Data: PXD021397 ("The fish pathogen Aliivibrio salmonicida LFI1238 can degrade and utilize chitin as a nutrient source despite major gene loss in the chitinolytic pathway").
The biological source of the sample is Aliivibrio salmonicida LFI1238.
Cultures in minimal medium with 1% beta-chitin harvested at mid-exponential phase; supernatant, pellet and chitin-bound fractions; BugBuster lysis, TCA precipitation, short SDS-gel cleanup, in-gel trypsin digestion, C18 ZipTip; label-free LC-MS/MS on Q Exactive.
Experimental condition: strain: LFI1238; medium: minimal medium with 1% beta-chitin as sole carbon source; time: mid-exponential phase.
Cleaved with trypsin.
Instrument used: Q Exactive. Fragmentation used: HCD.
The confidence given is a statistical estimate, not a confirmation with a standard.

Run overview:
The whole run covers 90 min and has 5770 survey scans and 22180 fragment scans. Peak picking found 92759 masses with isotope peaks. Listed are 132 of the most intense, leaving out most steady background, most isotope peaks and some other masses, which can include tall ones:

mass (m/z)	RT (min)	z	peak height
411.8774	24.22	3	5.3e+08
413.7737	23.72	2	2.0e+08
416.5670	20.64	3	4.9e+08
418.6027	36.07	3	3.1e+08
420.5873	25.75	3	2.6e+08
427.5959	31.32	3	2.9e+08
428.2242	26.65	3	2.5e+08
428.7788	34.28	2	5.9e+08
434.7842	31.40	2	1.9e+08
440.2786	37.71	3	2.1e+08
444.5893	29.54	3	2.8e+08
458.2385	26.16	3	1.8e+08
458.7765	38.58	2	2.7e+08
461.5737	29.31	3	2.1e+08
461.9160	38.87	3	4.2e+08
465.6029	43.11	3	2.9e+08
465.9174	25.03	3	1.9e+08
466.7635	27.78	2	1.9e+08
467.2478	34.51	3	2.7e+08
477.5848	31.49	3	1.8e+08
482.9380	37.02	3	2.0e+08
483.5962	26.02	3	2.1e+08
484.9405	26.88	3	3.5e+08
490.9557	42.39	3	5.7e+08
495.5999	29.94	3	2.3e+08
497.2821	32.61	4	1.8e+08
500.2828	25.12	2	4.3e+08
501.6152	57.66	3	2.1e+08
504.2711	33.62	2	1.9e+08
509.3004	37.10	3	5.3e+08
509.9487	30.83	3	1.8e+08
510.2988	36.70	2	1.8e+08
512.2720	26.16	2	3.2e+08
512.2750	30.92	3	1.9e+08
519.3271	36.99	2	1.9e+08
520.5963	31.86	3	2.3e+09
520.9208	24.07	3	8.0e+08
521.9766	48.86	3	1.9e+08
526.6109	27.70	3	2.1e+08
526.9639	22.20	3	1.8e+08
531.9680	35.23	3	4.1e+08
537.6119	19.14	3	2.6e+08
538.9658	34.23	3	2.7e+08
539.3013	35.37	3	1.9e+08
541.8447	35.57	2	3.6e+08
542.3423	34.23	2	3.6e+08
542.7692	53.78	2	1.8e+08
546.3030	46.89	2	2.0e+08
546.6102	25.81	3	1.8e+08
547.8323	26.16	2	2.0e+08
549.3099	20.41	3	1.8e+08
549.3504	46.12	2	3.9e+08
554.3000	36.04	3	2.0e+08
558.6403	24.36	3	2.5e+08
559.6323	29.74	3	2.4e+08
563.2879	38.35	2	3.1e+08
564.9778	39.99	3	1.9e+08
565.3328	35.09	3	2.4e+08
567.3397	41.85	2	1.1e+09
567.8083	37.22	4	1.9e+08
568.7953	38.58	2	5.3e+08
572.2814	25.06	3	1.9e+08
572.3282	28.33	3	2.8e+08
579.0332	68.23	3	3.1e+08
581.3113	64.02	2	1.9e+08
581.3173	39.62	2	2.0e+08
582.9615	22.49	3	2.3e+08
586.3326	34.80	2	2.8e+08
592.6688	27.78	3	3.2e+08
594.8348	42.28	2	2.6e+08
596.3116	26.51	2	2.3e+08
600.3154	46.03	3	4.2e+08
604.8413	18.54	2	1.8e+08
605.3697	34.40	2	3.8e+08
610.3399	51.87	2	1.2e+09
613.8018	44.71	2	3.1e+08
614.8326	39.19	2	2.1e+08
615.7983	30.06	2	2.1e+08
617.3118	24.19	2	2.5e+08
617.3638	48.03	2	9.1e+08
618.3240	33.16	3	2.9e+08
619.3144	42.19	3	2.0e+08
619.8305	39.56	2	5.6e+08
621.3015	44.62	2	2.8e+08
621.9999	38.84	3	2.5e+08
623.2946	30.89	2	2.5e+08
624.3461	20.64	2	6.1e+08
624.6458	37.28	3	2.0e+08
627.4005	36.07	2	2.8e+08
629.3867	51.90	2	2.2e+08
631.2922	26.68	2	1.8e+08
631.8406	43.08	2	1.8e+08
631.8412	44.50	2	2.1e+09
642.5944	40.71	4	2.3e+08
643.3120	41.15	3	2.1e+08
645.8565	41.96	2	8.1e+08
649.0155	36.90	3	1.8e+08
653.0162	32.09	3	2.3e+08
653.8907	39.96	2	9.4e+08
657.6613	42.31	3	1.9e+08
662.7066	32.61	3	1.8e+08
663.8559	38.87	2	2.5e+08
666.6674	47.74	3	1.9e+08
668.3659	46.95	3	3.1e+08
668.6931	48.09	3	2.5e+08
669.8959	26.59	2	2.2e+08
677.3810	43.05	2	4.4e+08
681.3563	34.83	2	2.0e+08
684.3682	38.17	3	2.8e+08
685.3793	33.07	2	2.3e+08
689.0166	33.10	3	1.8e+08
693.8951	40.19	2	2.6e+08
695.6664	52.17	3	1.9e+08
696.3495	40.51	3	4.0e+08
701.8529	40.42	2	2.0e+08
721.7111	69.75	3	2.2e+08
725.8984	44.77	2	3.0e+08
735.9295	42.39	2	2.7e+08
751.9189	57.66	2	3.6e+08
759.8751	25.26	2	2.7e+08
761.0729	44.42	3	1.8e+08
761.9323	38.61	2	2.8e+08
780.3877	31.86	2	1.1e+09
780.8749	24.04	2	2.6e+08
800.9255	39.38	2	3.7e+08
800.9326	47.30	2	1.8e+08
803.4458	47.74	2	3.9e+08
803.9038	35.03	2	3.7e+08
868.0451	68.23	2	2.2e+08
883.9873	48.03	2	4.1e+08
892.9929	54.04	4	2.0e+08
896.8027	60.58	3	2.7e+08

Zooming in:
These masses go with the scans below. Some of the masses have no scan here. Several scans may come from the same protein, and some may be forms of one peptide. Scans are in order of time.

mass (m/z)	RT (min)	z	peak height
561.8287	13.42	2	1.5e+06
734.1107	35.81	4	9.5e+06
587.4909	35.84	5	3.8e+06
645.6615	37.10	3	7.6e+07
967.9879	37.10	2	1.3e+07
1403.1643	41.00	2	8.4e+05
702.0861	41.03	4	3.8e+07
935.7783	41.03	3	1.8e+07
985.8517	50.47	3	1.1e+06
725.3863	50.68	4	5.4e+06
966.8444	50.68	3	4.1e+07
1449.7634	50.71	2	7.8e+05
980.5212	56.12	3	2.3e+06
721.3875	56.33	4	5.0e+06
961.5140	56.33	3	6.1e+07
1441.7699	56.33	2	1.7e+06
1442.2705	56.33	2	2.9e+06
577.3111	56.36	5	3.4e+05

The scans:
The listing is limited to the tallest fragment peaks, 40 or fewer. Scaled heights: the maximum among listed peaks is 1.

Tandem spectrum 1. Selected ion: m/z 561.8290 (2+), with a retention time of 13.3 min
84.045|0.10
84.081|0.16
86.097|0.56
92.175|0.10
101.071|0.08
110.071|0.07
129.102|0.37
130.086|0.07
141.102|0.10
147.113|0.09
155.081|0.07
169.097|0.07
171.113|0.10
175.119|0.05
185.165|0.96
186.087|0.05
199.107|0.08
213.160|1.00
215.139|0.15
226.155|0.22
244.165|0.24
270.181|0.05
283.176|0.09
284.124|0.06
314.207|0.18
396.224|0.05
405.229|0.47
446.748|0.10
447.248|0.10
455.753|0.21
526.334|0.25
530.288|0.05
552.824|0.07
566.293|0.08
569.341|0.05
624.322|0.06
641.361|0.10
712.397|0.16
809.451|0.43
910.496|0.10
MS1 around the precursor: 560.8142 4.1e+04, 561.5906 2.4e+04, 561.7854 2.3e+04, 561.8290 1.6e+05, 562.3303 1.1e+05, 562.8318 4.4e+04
Assignments:
84.081 → K-NH3 immonium
86.097 → L/I immonium
129.102 → y1-H2O
130.086 → y1-NH3
141.102 → int. PA-CO
147.113 → y1
155.081 → int. GP
169.097 → int. PA
171.113 → int. TP-CO
185.165 → a2
199.107 → int. TP
213.160 → b2
215.139 → int. LT
226.155 → y2-H2O
244.165 → y2
283.176 → int. GPK
284.124 → int. PAD
314.207 → b3
396.224 → y8-H2O 2+
405.229 → y8 2+
446.748 → y9-H2O 2+
447.248 → y9-H2O 2+ iso1
455.753 → y9 2+
526.334 → y5
552.824 → parent-H2O 2+
566.293 → int. PADGPK
641.361 → y6
712.397 → y7
809.451 → y8
910.496 → y9
Rank 1: VLTPADGPKPK
Match confidence: confident
Lower-ranked matches: n/a

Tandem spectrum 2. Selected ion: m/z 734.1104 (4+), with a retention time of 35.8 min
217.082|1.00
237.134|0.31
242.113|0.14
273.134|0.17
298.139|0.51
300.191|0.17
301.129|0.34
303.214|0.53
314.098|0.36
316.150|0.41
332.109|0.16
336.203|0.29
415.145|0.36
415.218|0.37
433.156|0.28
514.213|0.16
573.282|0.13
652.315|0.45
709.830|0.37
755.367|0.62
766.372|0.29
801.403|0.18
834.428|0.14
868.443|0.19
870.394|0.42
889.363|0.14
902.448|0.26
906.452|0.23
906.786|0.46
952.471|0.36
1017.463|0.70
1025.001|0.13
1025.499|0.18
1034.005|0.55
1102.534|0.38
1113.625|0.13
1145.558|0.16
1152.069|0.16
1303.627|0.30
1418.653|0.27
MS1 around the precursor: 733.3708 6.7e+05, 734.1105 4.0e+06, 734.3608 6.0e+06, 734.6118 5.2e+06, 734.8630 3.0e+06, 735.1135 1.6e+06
Assignments:
217.082 → b2
237.134 → int. VH
273.134 → int. HY-CO
298.139 → int. DTV-H2O
300.191 → int. TVV
301.129 → int. HY
303.214 → y2
314.098 → b3-H2O
316.150 → int. DTV
332.109 → b3
336.203 → int. VVH
415.145 → b4-H2O
415.218 → int. DTVV
433.156 → b4
514.213 → b5-H2O
573.282 → y9 2+
652.315 → y11 2+
709.830 → y12 2+
755.367 → y6
766.372 → y13 2+
801.403 → y21 3+
834.428 → y22 3+
870.394 → y7
906.452 → y24 3+
906.786 → y24 3+ iso1
952.471 → y17 2+
1017.463 → y8
1025.001 → y18-H2O 2+
1025.499 → y18-NH3 2+
1034.005 → y18 2+
1102.534 → y19 2+
1145.558 → y9
1152.069 → y20 2+
1303.627 → y11
1418.653 → y12
Rank 1: DTDTVVVHYTGTLIDGTKFDSSYDRK
Match confidence: confident
Lower-ranked matches: n/a

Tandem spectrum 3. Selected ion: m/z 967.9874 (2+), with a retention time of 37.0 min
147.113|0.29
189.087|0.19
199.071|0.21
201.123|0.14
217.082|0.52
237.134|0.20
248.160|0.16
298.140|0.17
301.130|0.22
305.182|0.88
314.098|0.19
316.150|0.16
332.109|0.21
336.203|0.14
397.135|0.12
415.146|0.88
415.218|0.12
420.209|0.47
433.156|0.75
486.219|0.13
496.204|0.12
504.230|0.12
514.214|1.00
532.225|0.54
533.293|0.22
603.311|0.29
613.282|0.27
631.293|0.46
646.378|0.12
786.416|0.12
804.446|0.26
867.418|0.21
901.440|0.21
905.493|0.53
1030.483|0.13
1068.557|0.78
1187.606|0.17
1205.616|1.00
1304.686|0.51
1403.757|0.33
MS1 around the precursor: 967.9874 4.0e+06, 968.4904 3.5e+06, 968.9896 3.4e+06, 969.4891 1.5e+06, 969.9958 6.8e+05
Compared with scan 2, the neutral mass is about 998.45 Da lighter. Recurring here: that scan's b2, b3 and b4. Moved by the same mass, divided by the ion's charge: that scan's y11 to 305.182 (y3 here), y12 to 420.209 (y4 here), y19 2+ to 603.311 (y11 2+ here).
Assignments:
147.113 → y1
189.087 → a2
199.071 → b2-H2O
201.123 → int. TV
217.082 → b2
237.134 → int. VH
248.160 → y2
298.140 → int. DTV-H2O
301.130 → int. HY
305.182 → y3
314.098 → b3-H2O
316.150 → int. DTV
332.109 → b3
336.203 → int. VVH
415.146 → b4-H2O
415.218 → int. DTVV
420.209 → y4
433.156 → b4
504.230 → a5
514.214 → b5-H2O
532.225 → b5
533.293 → y5
603.311 → y11 2+
613.282 → b6-H2O
631.293 → b6
646.378 → y6
804.446 → y8
867.418 → b8
905.493 → y9
1030.483 → b9
1068.557 → y10
1187.606 → y11-H2O
1205.616 → y11
1304.686 → y12
1403.757 → y13
Rank 1: DTDTVVVHYTGTLIDGTK
Match confidence: confident
Lower-ranked matches: n/a

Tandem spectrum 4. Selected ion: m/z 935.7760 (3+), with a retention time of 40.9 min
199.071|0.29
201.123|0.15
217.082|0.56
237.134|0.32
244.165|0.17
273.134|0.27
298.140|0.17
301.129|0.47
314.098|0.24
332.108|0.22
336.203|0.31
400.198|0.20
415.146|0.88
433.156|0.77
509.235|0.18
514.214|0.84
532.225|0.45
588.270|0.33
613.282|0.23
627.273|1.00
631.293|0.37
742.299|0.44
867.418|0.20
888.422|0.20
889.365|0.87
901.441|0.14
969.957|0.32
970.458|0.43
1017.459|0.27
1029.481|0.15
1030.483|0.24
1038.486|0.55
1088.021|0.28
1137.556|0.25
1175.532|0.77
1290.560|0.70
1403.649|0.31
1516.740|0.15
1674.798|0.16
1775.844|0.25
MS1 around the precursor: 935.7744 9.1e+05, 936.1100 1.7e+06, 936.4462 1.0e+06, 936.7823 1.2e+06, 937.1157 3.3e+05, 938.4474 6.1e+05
Relative to scan 2, the neutral mass is about 128.11 Da lighter. Shared peaks include scan 2's b2, b3 and b4. Moved by the same mass, divided by the ion's charge: scan 2's y6 to 627.273 (y5 here), y7 to 742.299 (y6 here), y8 to 889.365 (y7 here), y9 to 1017.459 (y8 here), y9 2+ to 509.235 (y8 2+ here).
Assignments:
199.071 → b2-H2O
201.123 → int. TV
217.082 → b2
237.134 → int. VH
273.134 → int. HY-CO
301.129 → int. HY
314.098 → b3-H2O
332.108 → b3
336.203 → int. VVH
400.198 → int. VHY
415.146 → b4-H2O
433.156 → b4
509.235 → y8 2+
514.214 → b5-H2O
532.225 → b5
588.270 → y10 2+
613.282 → b6-H2O
627.273 → y5
631.293 → b6
742.299 → y6
867.418 → b8
888.422 → y16 2+
889.365 → y7
969.957 → y17 2+
970.458 → y17 2+ iso1
1017.459 → y8
1029.481 → y18-H2O 2+
1030.483 → b9
1038.486 → y18 2+
1088.021 → y19 2+
1137.556 → y20 2+
1175.532 → y10
1290.560 → y11
1403.649 → y12
1516.740 → y13
1674.798 → y15
1775.844 → y16
Rank 1: DTDTVVVHYTGTLIDGTKFDSSYDR
Match confidence: confident
Lower-ranked matches: n/a

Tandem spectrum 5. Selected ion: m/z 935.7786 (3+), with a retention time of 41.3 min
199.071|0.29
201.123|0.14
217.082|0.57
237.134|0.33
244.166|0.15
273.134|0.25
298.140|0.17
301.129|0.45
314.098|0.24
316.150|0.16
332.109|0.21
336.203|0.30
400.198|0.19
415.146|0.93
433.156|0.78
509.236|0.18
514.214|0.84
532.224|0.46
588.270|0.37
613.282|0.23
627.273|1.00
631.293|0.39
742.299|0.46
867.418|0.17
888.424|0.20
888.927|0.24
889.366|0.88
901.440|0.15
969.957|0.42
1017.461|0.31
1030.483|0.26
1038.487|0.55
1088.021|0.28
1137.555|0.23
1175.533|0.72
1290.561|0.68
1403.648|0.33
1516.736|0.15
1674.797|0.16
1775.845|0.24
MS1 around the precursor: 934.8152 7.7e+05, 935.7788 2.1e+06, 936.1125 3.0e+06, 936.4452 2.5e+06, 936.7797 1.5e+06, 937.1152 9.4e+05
The same precursor as scan 4 and at about the same time. Shared peaks include that scan's y13, y15, y16, y16 2+, y17 2+, y18 2+, y19 2+ and y20 2+.
Assignments:
199.071 → b2-H2O
201.123 → int. TV
217.082 → b2
237.134 → int. VH
273.134 → int. HY-CO
298.140 → int. DTV-H2O
301.129 → int. HY
314.098 → b3-H2O
316.150 → int. DTV
332.109 → b3
336.203 → int. VVH
400.198 → int. VHY
415.146 → b4-H2O
433.156 → b4
509.236 → y8 2+
514.214 → b5-H2O
532.224 → b5
588.270 → y10 2+
613.282 → b6-H2O
627.273 → y5
631.293 → b6
742.299 → y6
867.418 → b8
888.424 → y16 2+
888.927 → y16 2+ iso1
889.366 → y7
969.957 → y17 2+
1017.461 → y8
1030.483 → b9
1038.487 → y18 2+
1088.021 → y19 2+
1137.555 → y20 2+
1175.533 → y10
1290.561 → y11
1403.648 → y12
1516.736 → y13
1674.797 → y15
1775.845 → y16
Rank 1: DTDTVVVHYTGTLIDGTKFDSSYDR
Match confidence: confident
Lower-ranked matches: n/a

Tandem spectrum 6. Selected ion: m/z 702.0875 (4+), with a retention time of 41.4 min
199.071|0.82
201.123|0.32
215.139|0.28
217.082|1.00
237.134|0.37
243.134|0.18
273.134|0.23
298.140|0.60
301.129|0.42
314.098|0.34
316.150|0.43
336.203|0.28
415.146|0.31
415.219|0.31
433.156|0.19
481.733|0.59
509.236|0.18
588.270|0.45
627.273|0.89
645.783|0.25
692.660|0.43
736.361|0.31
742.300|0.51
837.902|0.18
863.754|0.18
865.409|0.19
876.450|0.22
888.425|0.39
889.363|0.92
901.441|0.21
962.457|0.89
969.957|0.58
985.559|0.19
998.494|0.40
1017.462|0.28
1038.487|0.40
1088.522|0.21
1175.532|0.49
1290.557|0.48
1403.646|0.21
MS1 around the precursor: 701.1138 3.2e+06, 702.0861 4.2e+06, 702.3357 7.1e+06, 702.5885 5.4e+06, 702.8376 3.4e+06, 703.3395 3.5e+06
The same neutral mass as scan 5, at another charge and at about the same time. Recurring here: scan 5's y8 2+, y10, y10 2+, y11, y12, y16 2+, y17 2+ and y18 2+.
Assignments:
199.071 → b2-H2O
201.123 → int. TV
215.139 → int. TL
217.082 → b2
237.134 → int. VH
273.134 → int. HY-CO
298.140 → int. DTV-H2O
301.129 → int. HY
314.098 → b3-H2O
316.150 → int. DTV
336.203 → int. VVH
415.146 → b4-H2O
415.219 → int. DTVV
433.156 → b4
509.236 → y8 2+
588.270 → y10 2+
627.273 → y5
645.783 → y11 2+
692.660 → y18 3+
742.300 → y6
837.902 → y15 2+
863.754 → y23 3+
888.425 → y16 2+
889.363 → y7
969.957 → y17 2+
1017.462 → y8
1038.487 → y18 2+
1175.532 → y10
1290.557 → y11
1403.646 → y12
Rank 1: DTDTVVVHYTGTLIDGTKFDSSYDR
Match confidence: confident
Lower-ranked matches: n/a

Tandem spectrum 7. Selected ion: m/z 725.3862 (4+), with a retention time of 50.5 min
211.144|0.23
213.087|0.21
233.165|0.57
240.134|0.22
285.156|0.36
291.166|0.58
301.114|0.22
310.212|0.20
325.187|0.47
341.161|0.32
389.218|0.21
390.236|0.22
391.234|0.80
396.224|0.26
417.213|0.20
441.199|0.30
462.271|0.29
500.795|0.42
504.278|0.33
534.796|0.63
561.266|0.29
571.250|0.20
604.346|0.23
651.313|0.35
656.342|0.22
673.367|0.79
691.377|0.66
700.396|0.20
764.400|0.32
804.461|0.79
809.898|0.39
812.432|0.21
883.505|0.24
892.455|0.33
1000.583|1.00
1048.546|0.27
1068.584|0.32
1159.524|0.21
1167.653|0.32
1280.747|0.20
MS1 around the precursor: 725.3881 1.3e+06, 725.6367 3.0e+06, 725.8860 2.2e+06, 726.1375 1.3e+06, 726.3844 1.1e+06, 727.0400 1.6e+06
Assignments:
240.134 → b2-NH3
285.156 → int. NAV
291.166 → y3
310.212 → int. VIP
325.187 → int. PLN
341.161 → int. PGW
390.236 → y4
396.224 → int. PLNA
417.213 → int. PATF
504.278 → y5
534.796 → b10 2+
571.250 → int. PGWTE
651.313 → y6
656.342 → b6-NH3
673.367 → b6
700.396 → y7-CH4SO
764.400 → y7
809.898 → y15 2+
883.505 → b8
892.455 → y8
1048.546 → y10
1068.584 → b10
1167.653 → b11
1280.747 → b12
Rank 1: KQPATFPLNAVIPGWTEGVQLM(ox)NVGSK
Match confidence: probable
Lower-ranked matches: n/a

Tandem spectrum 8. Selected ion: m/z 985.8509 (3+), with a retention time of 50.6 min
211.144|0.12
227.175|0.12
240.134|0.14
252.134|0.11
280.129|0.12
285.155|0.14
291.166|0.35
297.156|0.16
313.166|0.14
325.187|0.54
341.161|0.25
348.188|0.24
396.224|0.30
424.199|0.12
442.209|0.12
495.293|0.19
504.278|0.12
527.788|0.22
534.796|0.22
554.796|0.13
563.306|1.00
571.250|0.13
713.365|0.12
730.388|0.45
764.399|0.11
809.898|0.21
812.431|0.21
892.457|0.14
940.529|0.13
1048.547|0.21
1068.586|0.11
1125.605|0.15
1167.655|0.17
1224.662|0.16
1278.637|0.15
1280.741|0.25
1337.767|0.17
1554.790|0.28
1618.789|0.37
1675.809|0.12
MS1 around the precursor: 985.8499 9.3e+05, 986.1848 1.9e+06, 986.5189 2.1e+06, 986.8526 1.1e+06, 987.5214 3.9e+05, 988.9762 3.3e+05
Assignments:
211.144 → int. PL
285.155 → int. NAV
291.166 → y3
297.156 → b2-NH3
325.187 → int. PLN
341.161 → int. PGW
396.224 → int. PLNA
442.209 → int. PGWT
495.293 → int. PLNAV
504.278 → y5
527.788 → b9 2+
554.796 → b10-NH3 2+
563.306 → b10 2+
571.250 → int. PGWTE
713.365 → b6-NH3
730.388 → b6
764.399 → y7
809.898 → y15 2+
892.457 → y8
940.529 → b8
1048.547 → y10
1125.605 → b10
1278.637 → y12
1337.767 → b12
1554.790 → y15-CH4SO
1618.789 → y15
Rank 1: (cam)-KQPATFPLNAVIPGWTEGVQLM(ox)NVGSK
Match confidence: unlikely
Lower-ranked matches: K(cam)QPATFPLNAVIPGWTEGVQLM(ox)NVGSK (unlikely)

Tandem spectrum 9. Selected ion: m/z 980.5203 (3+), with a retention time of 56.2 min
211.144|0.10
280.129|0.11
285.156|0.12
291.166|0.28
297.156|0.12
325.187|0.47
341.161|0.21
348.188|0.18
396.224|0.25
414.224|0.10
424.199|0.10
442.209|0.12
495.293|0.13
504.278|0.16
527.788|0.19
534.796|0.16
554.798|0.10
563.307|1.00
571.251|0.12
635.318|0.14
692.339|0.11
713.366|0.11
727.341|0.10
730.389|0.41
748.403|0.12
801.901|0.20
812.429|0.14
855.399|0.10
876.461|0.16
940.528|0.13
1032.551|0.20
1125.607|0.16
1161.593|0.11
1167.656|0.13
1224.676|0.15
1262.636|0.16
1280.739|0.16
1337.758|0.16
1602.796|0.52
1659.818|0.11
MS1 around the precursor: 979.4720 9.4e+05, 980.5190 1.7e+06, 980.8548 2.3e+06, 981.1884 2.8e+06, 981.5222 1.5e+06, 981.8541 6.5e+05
Assignments:
211.144 → int. PL
285.156 → int. NAV
291.166 → y3
297.156 → b2-NH3
325.187 → int. PLN
341.161 → int. PGW
396.224 → int. PLNA
414.224 → b7 2+
442.209 → int. PGWT
495.293 → int. PLNAV
504.278 → y5
527.788 → b9 2+
554.798 → b10-NH3 2+
563.307 → b10 2+
571.251 → int. PGWTE
635.318 → y6
713.366 → b6-NH3
730.389 → b6
748.403 → y7
801.901 → y15 2+
876.461 → y8
940.528 → b8
1032.551 → y10
1125.607 → b10
1161.593 → y11
1224.676 → b11
1262.636 → y12
1337.758 → b12
1602.796 → y15
Rank 1: (cam)-KQPATFPLNAVIPGWTEGVQLMNVGSK
Match confidence: possible
Lower-ranked matches: K(cam)QPATFPLNAVIPGWTEGVQLMNVGSK (unlikely)

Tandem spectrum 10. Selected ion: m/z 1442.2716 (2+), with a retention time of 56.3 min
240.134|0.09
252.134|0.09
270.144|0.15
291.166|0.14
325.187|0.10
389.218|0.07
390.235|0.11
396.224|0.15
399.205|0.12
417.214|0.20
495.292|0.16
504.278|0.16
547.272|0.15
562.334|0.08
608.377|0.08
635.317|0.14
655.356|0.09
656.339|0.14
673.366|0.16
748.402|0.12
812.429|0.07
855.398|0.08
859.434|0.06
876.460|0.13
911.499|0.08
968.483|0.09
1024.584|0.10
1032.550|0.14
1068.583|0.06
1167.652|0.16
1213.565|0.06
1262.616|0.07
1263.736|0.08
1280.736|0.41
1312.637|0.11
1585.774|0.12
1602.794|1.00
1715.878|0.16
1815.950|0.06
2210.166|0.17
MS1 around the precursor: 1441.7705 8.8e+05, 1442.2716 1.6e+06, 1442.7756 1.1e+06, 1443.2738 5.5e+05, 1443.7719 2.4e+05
Assignments:
240.134 → b2-NH3
252.134 → int. PAT-H2O
270.144 → int. PAT
291.166 → y3
325.187 → int. PLN
390.235 → y4
396.224 → int. PLNA
417.214 → int. PATF
495.292 → int. PLNAV
504.278 → y5
608.377 → int. PLNAVI
635.317 → y6
655.356 → b6-H2O
656.339 → b6-NH3
673.366 → b6
748.402 → y7
859.434 → y8-NH3
876.460 → y8
1032.550 → y10
1068.583 → b10
1167.652 → b11
1280.736 → b12
1585.774 → y15-NH3
1602.794 → y15
1715.878 → y16
2210.166 → y21
Rank 1: KQPATFPLNAVIPGWTEGVQLMNVGSK isolated at M+1
Match confidence: probable
Lower-ranked matches: n/a

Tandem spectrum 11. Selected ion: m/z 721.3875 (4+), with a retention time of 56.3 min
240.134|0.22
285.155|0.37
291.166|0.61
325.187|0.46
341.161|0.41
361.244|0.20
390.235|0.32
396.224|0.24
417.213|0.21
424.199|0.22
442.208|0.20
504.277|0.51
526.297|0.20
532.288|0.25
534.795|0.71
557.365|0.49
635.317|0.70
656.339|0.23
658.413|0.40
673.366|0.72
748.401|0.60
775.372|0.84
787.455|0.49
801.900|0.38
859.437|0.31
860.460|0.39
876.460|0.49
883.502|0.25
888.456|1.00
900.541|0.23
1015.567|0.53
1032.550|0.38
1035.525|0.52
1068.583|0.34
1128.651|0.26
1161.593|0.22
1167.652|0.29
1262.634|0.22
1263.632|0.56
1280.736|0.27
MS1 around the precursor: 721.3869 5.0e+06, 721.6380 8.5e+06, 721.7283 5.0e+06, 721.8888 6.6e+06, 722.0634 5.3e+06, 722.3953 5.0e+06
Compared with scan 7, this peptide measures about 15.99 Da lighter. Recurring here: that scan's b8, b10, b10 2+, b11, b12, y3, y4 and y5. Shifted by that mass, divided by the ion's charge: that scan's y6 to 635.317, y7 to 748.401, y8 to 876.460, y10 to 1032.550, y15 2+ to 801.900.
Assignments:
240.134 → b2-NH3
285.155 → int. NAV
291.166 → y3
325.187 → int. PLN
341.161 → int. PGW
390.235 → y4
396.224 → int. PLNA
417.213 → int. PATF
442.208 → int. PGWT
504.277 → y5
526.297 → b5
534.795 → b10 2+
635.317 → y6
656.339 → b6-NH3
673.366 → b6
748.401 → y7
801.900 → y15 2+
859.437 → y8-NH3
876.460 → y8
883.502 → b8
1032.550 → y10
1068.583 → b10
1161.593 → y11
1167.652 → b11
1262.634 → y12
1280.736 → b12
Rank 1: KQPATFPLNAVIPGWTEGVQLMNVGSK
Match confidence: confident
Lower-ranked matches: n/a
Probable second peptide in the scan: RFLDENLFLDIETPVLTK, charge 3, m/z 721.73; its peaks: y3 361.244, b4 532.288, y5 557.365, y6 658.413, b6 775.372, y7 787.455, b7 888.456, y8 900.541, y9 1015.567, b8 1035.525, y10 1128.651, b10 1263.632

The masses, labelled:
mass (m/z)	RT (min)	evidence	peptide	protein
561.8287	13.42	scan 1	VLTPADGPKPK	fkpA
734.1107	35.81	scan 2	DTDTVVVHYTGTLIDGTKFDSSYDRK	fkpA
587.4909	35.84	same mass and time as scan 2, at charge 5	DTDTVVVHYTGTLIDGTKFDSSYDRK	fkpA
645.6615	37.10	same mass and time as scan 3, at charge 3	DTDTVVVHYTGTLIDGTK	fkpA
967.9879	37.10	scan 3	DTDTVVVHYTGTLIDGTK	fkpA
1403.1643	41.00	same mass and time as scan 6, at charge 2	DTDTVVVHYTGTLIDGTKFDSSYDR	fkpA
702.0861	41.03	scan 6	DTDTVVVHYTGTLIDGTKFDSSYDR	fkpA
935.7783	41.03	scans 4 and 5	DTDTVVVHYTGTLIDGTKFDSSYDR	fkpA
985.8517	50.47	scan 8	(cam)-KQPATFPLNAVIPGWTEGVQLM(ox)NVGSK (only a guess)	fkpA, if the peptide is right
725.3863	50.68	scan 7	KQPATFPLNAVIPGWTEGVQLM(ox)NVGSK	fkpA
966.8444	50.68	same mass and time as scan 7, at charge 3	KQPATFPLNAVIPGWTEGVQLM(ox)NVGSK	fkpA
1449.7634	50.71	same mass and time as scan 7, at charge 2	KQPATFPLNAVIPGWTEGVQLM(ox)NVGSK	fkpA
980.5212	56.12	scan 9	(cam)-KQPATFPLNAVIPGWTEGVQLMNVGSK (uncertain)	fkpA, if the peptide is right
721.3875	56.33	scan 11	KQPATFPLNAVIPGWTEGVQLMNVGSK	fkpA
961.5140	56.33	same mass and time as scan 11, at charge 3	KQPATFPLNAVIPGWTEGVQLMNVGSK	fkpA
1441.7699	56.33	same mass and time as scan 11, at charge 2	KQPATFPLNAVIPGWTEGVQLMNVGSK	fkpA
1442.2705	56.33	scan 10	KQPATFPLNAVIPGWTEGVQLMNVGSK isolated at M+1	fkpA
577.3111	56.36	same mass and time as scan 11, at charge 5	KQPATFPLNAVIPGWTEGVQLMNVGSK	fkpA

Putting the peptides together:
- Scans 1, 2, 3, 4, 5, 6, 7, 10 and 11: 5 peptides of Peptidyl-prolyl cis-trans isomerase (fkpA, B6EPR0). These scans cover residues 160-222 of its 264 residues. Scans 8 and 9 may belong here too.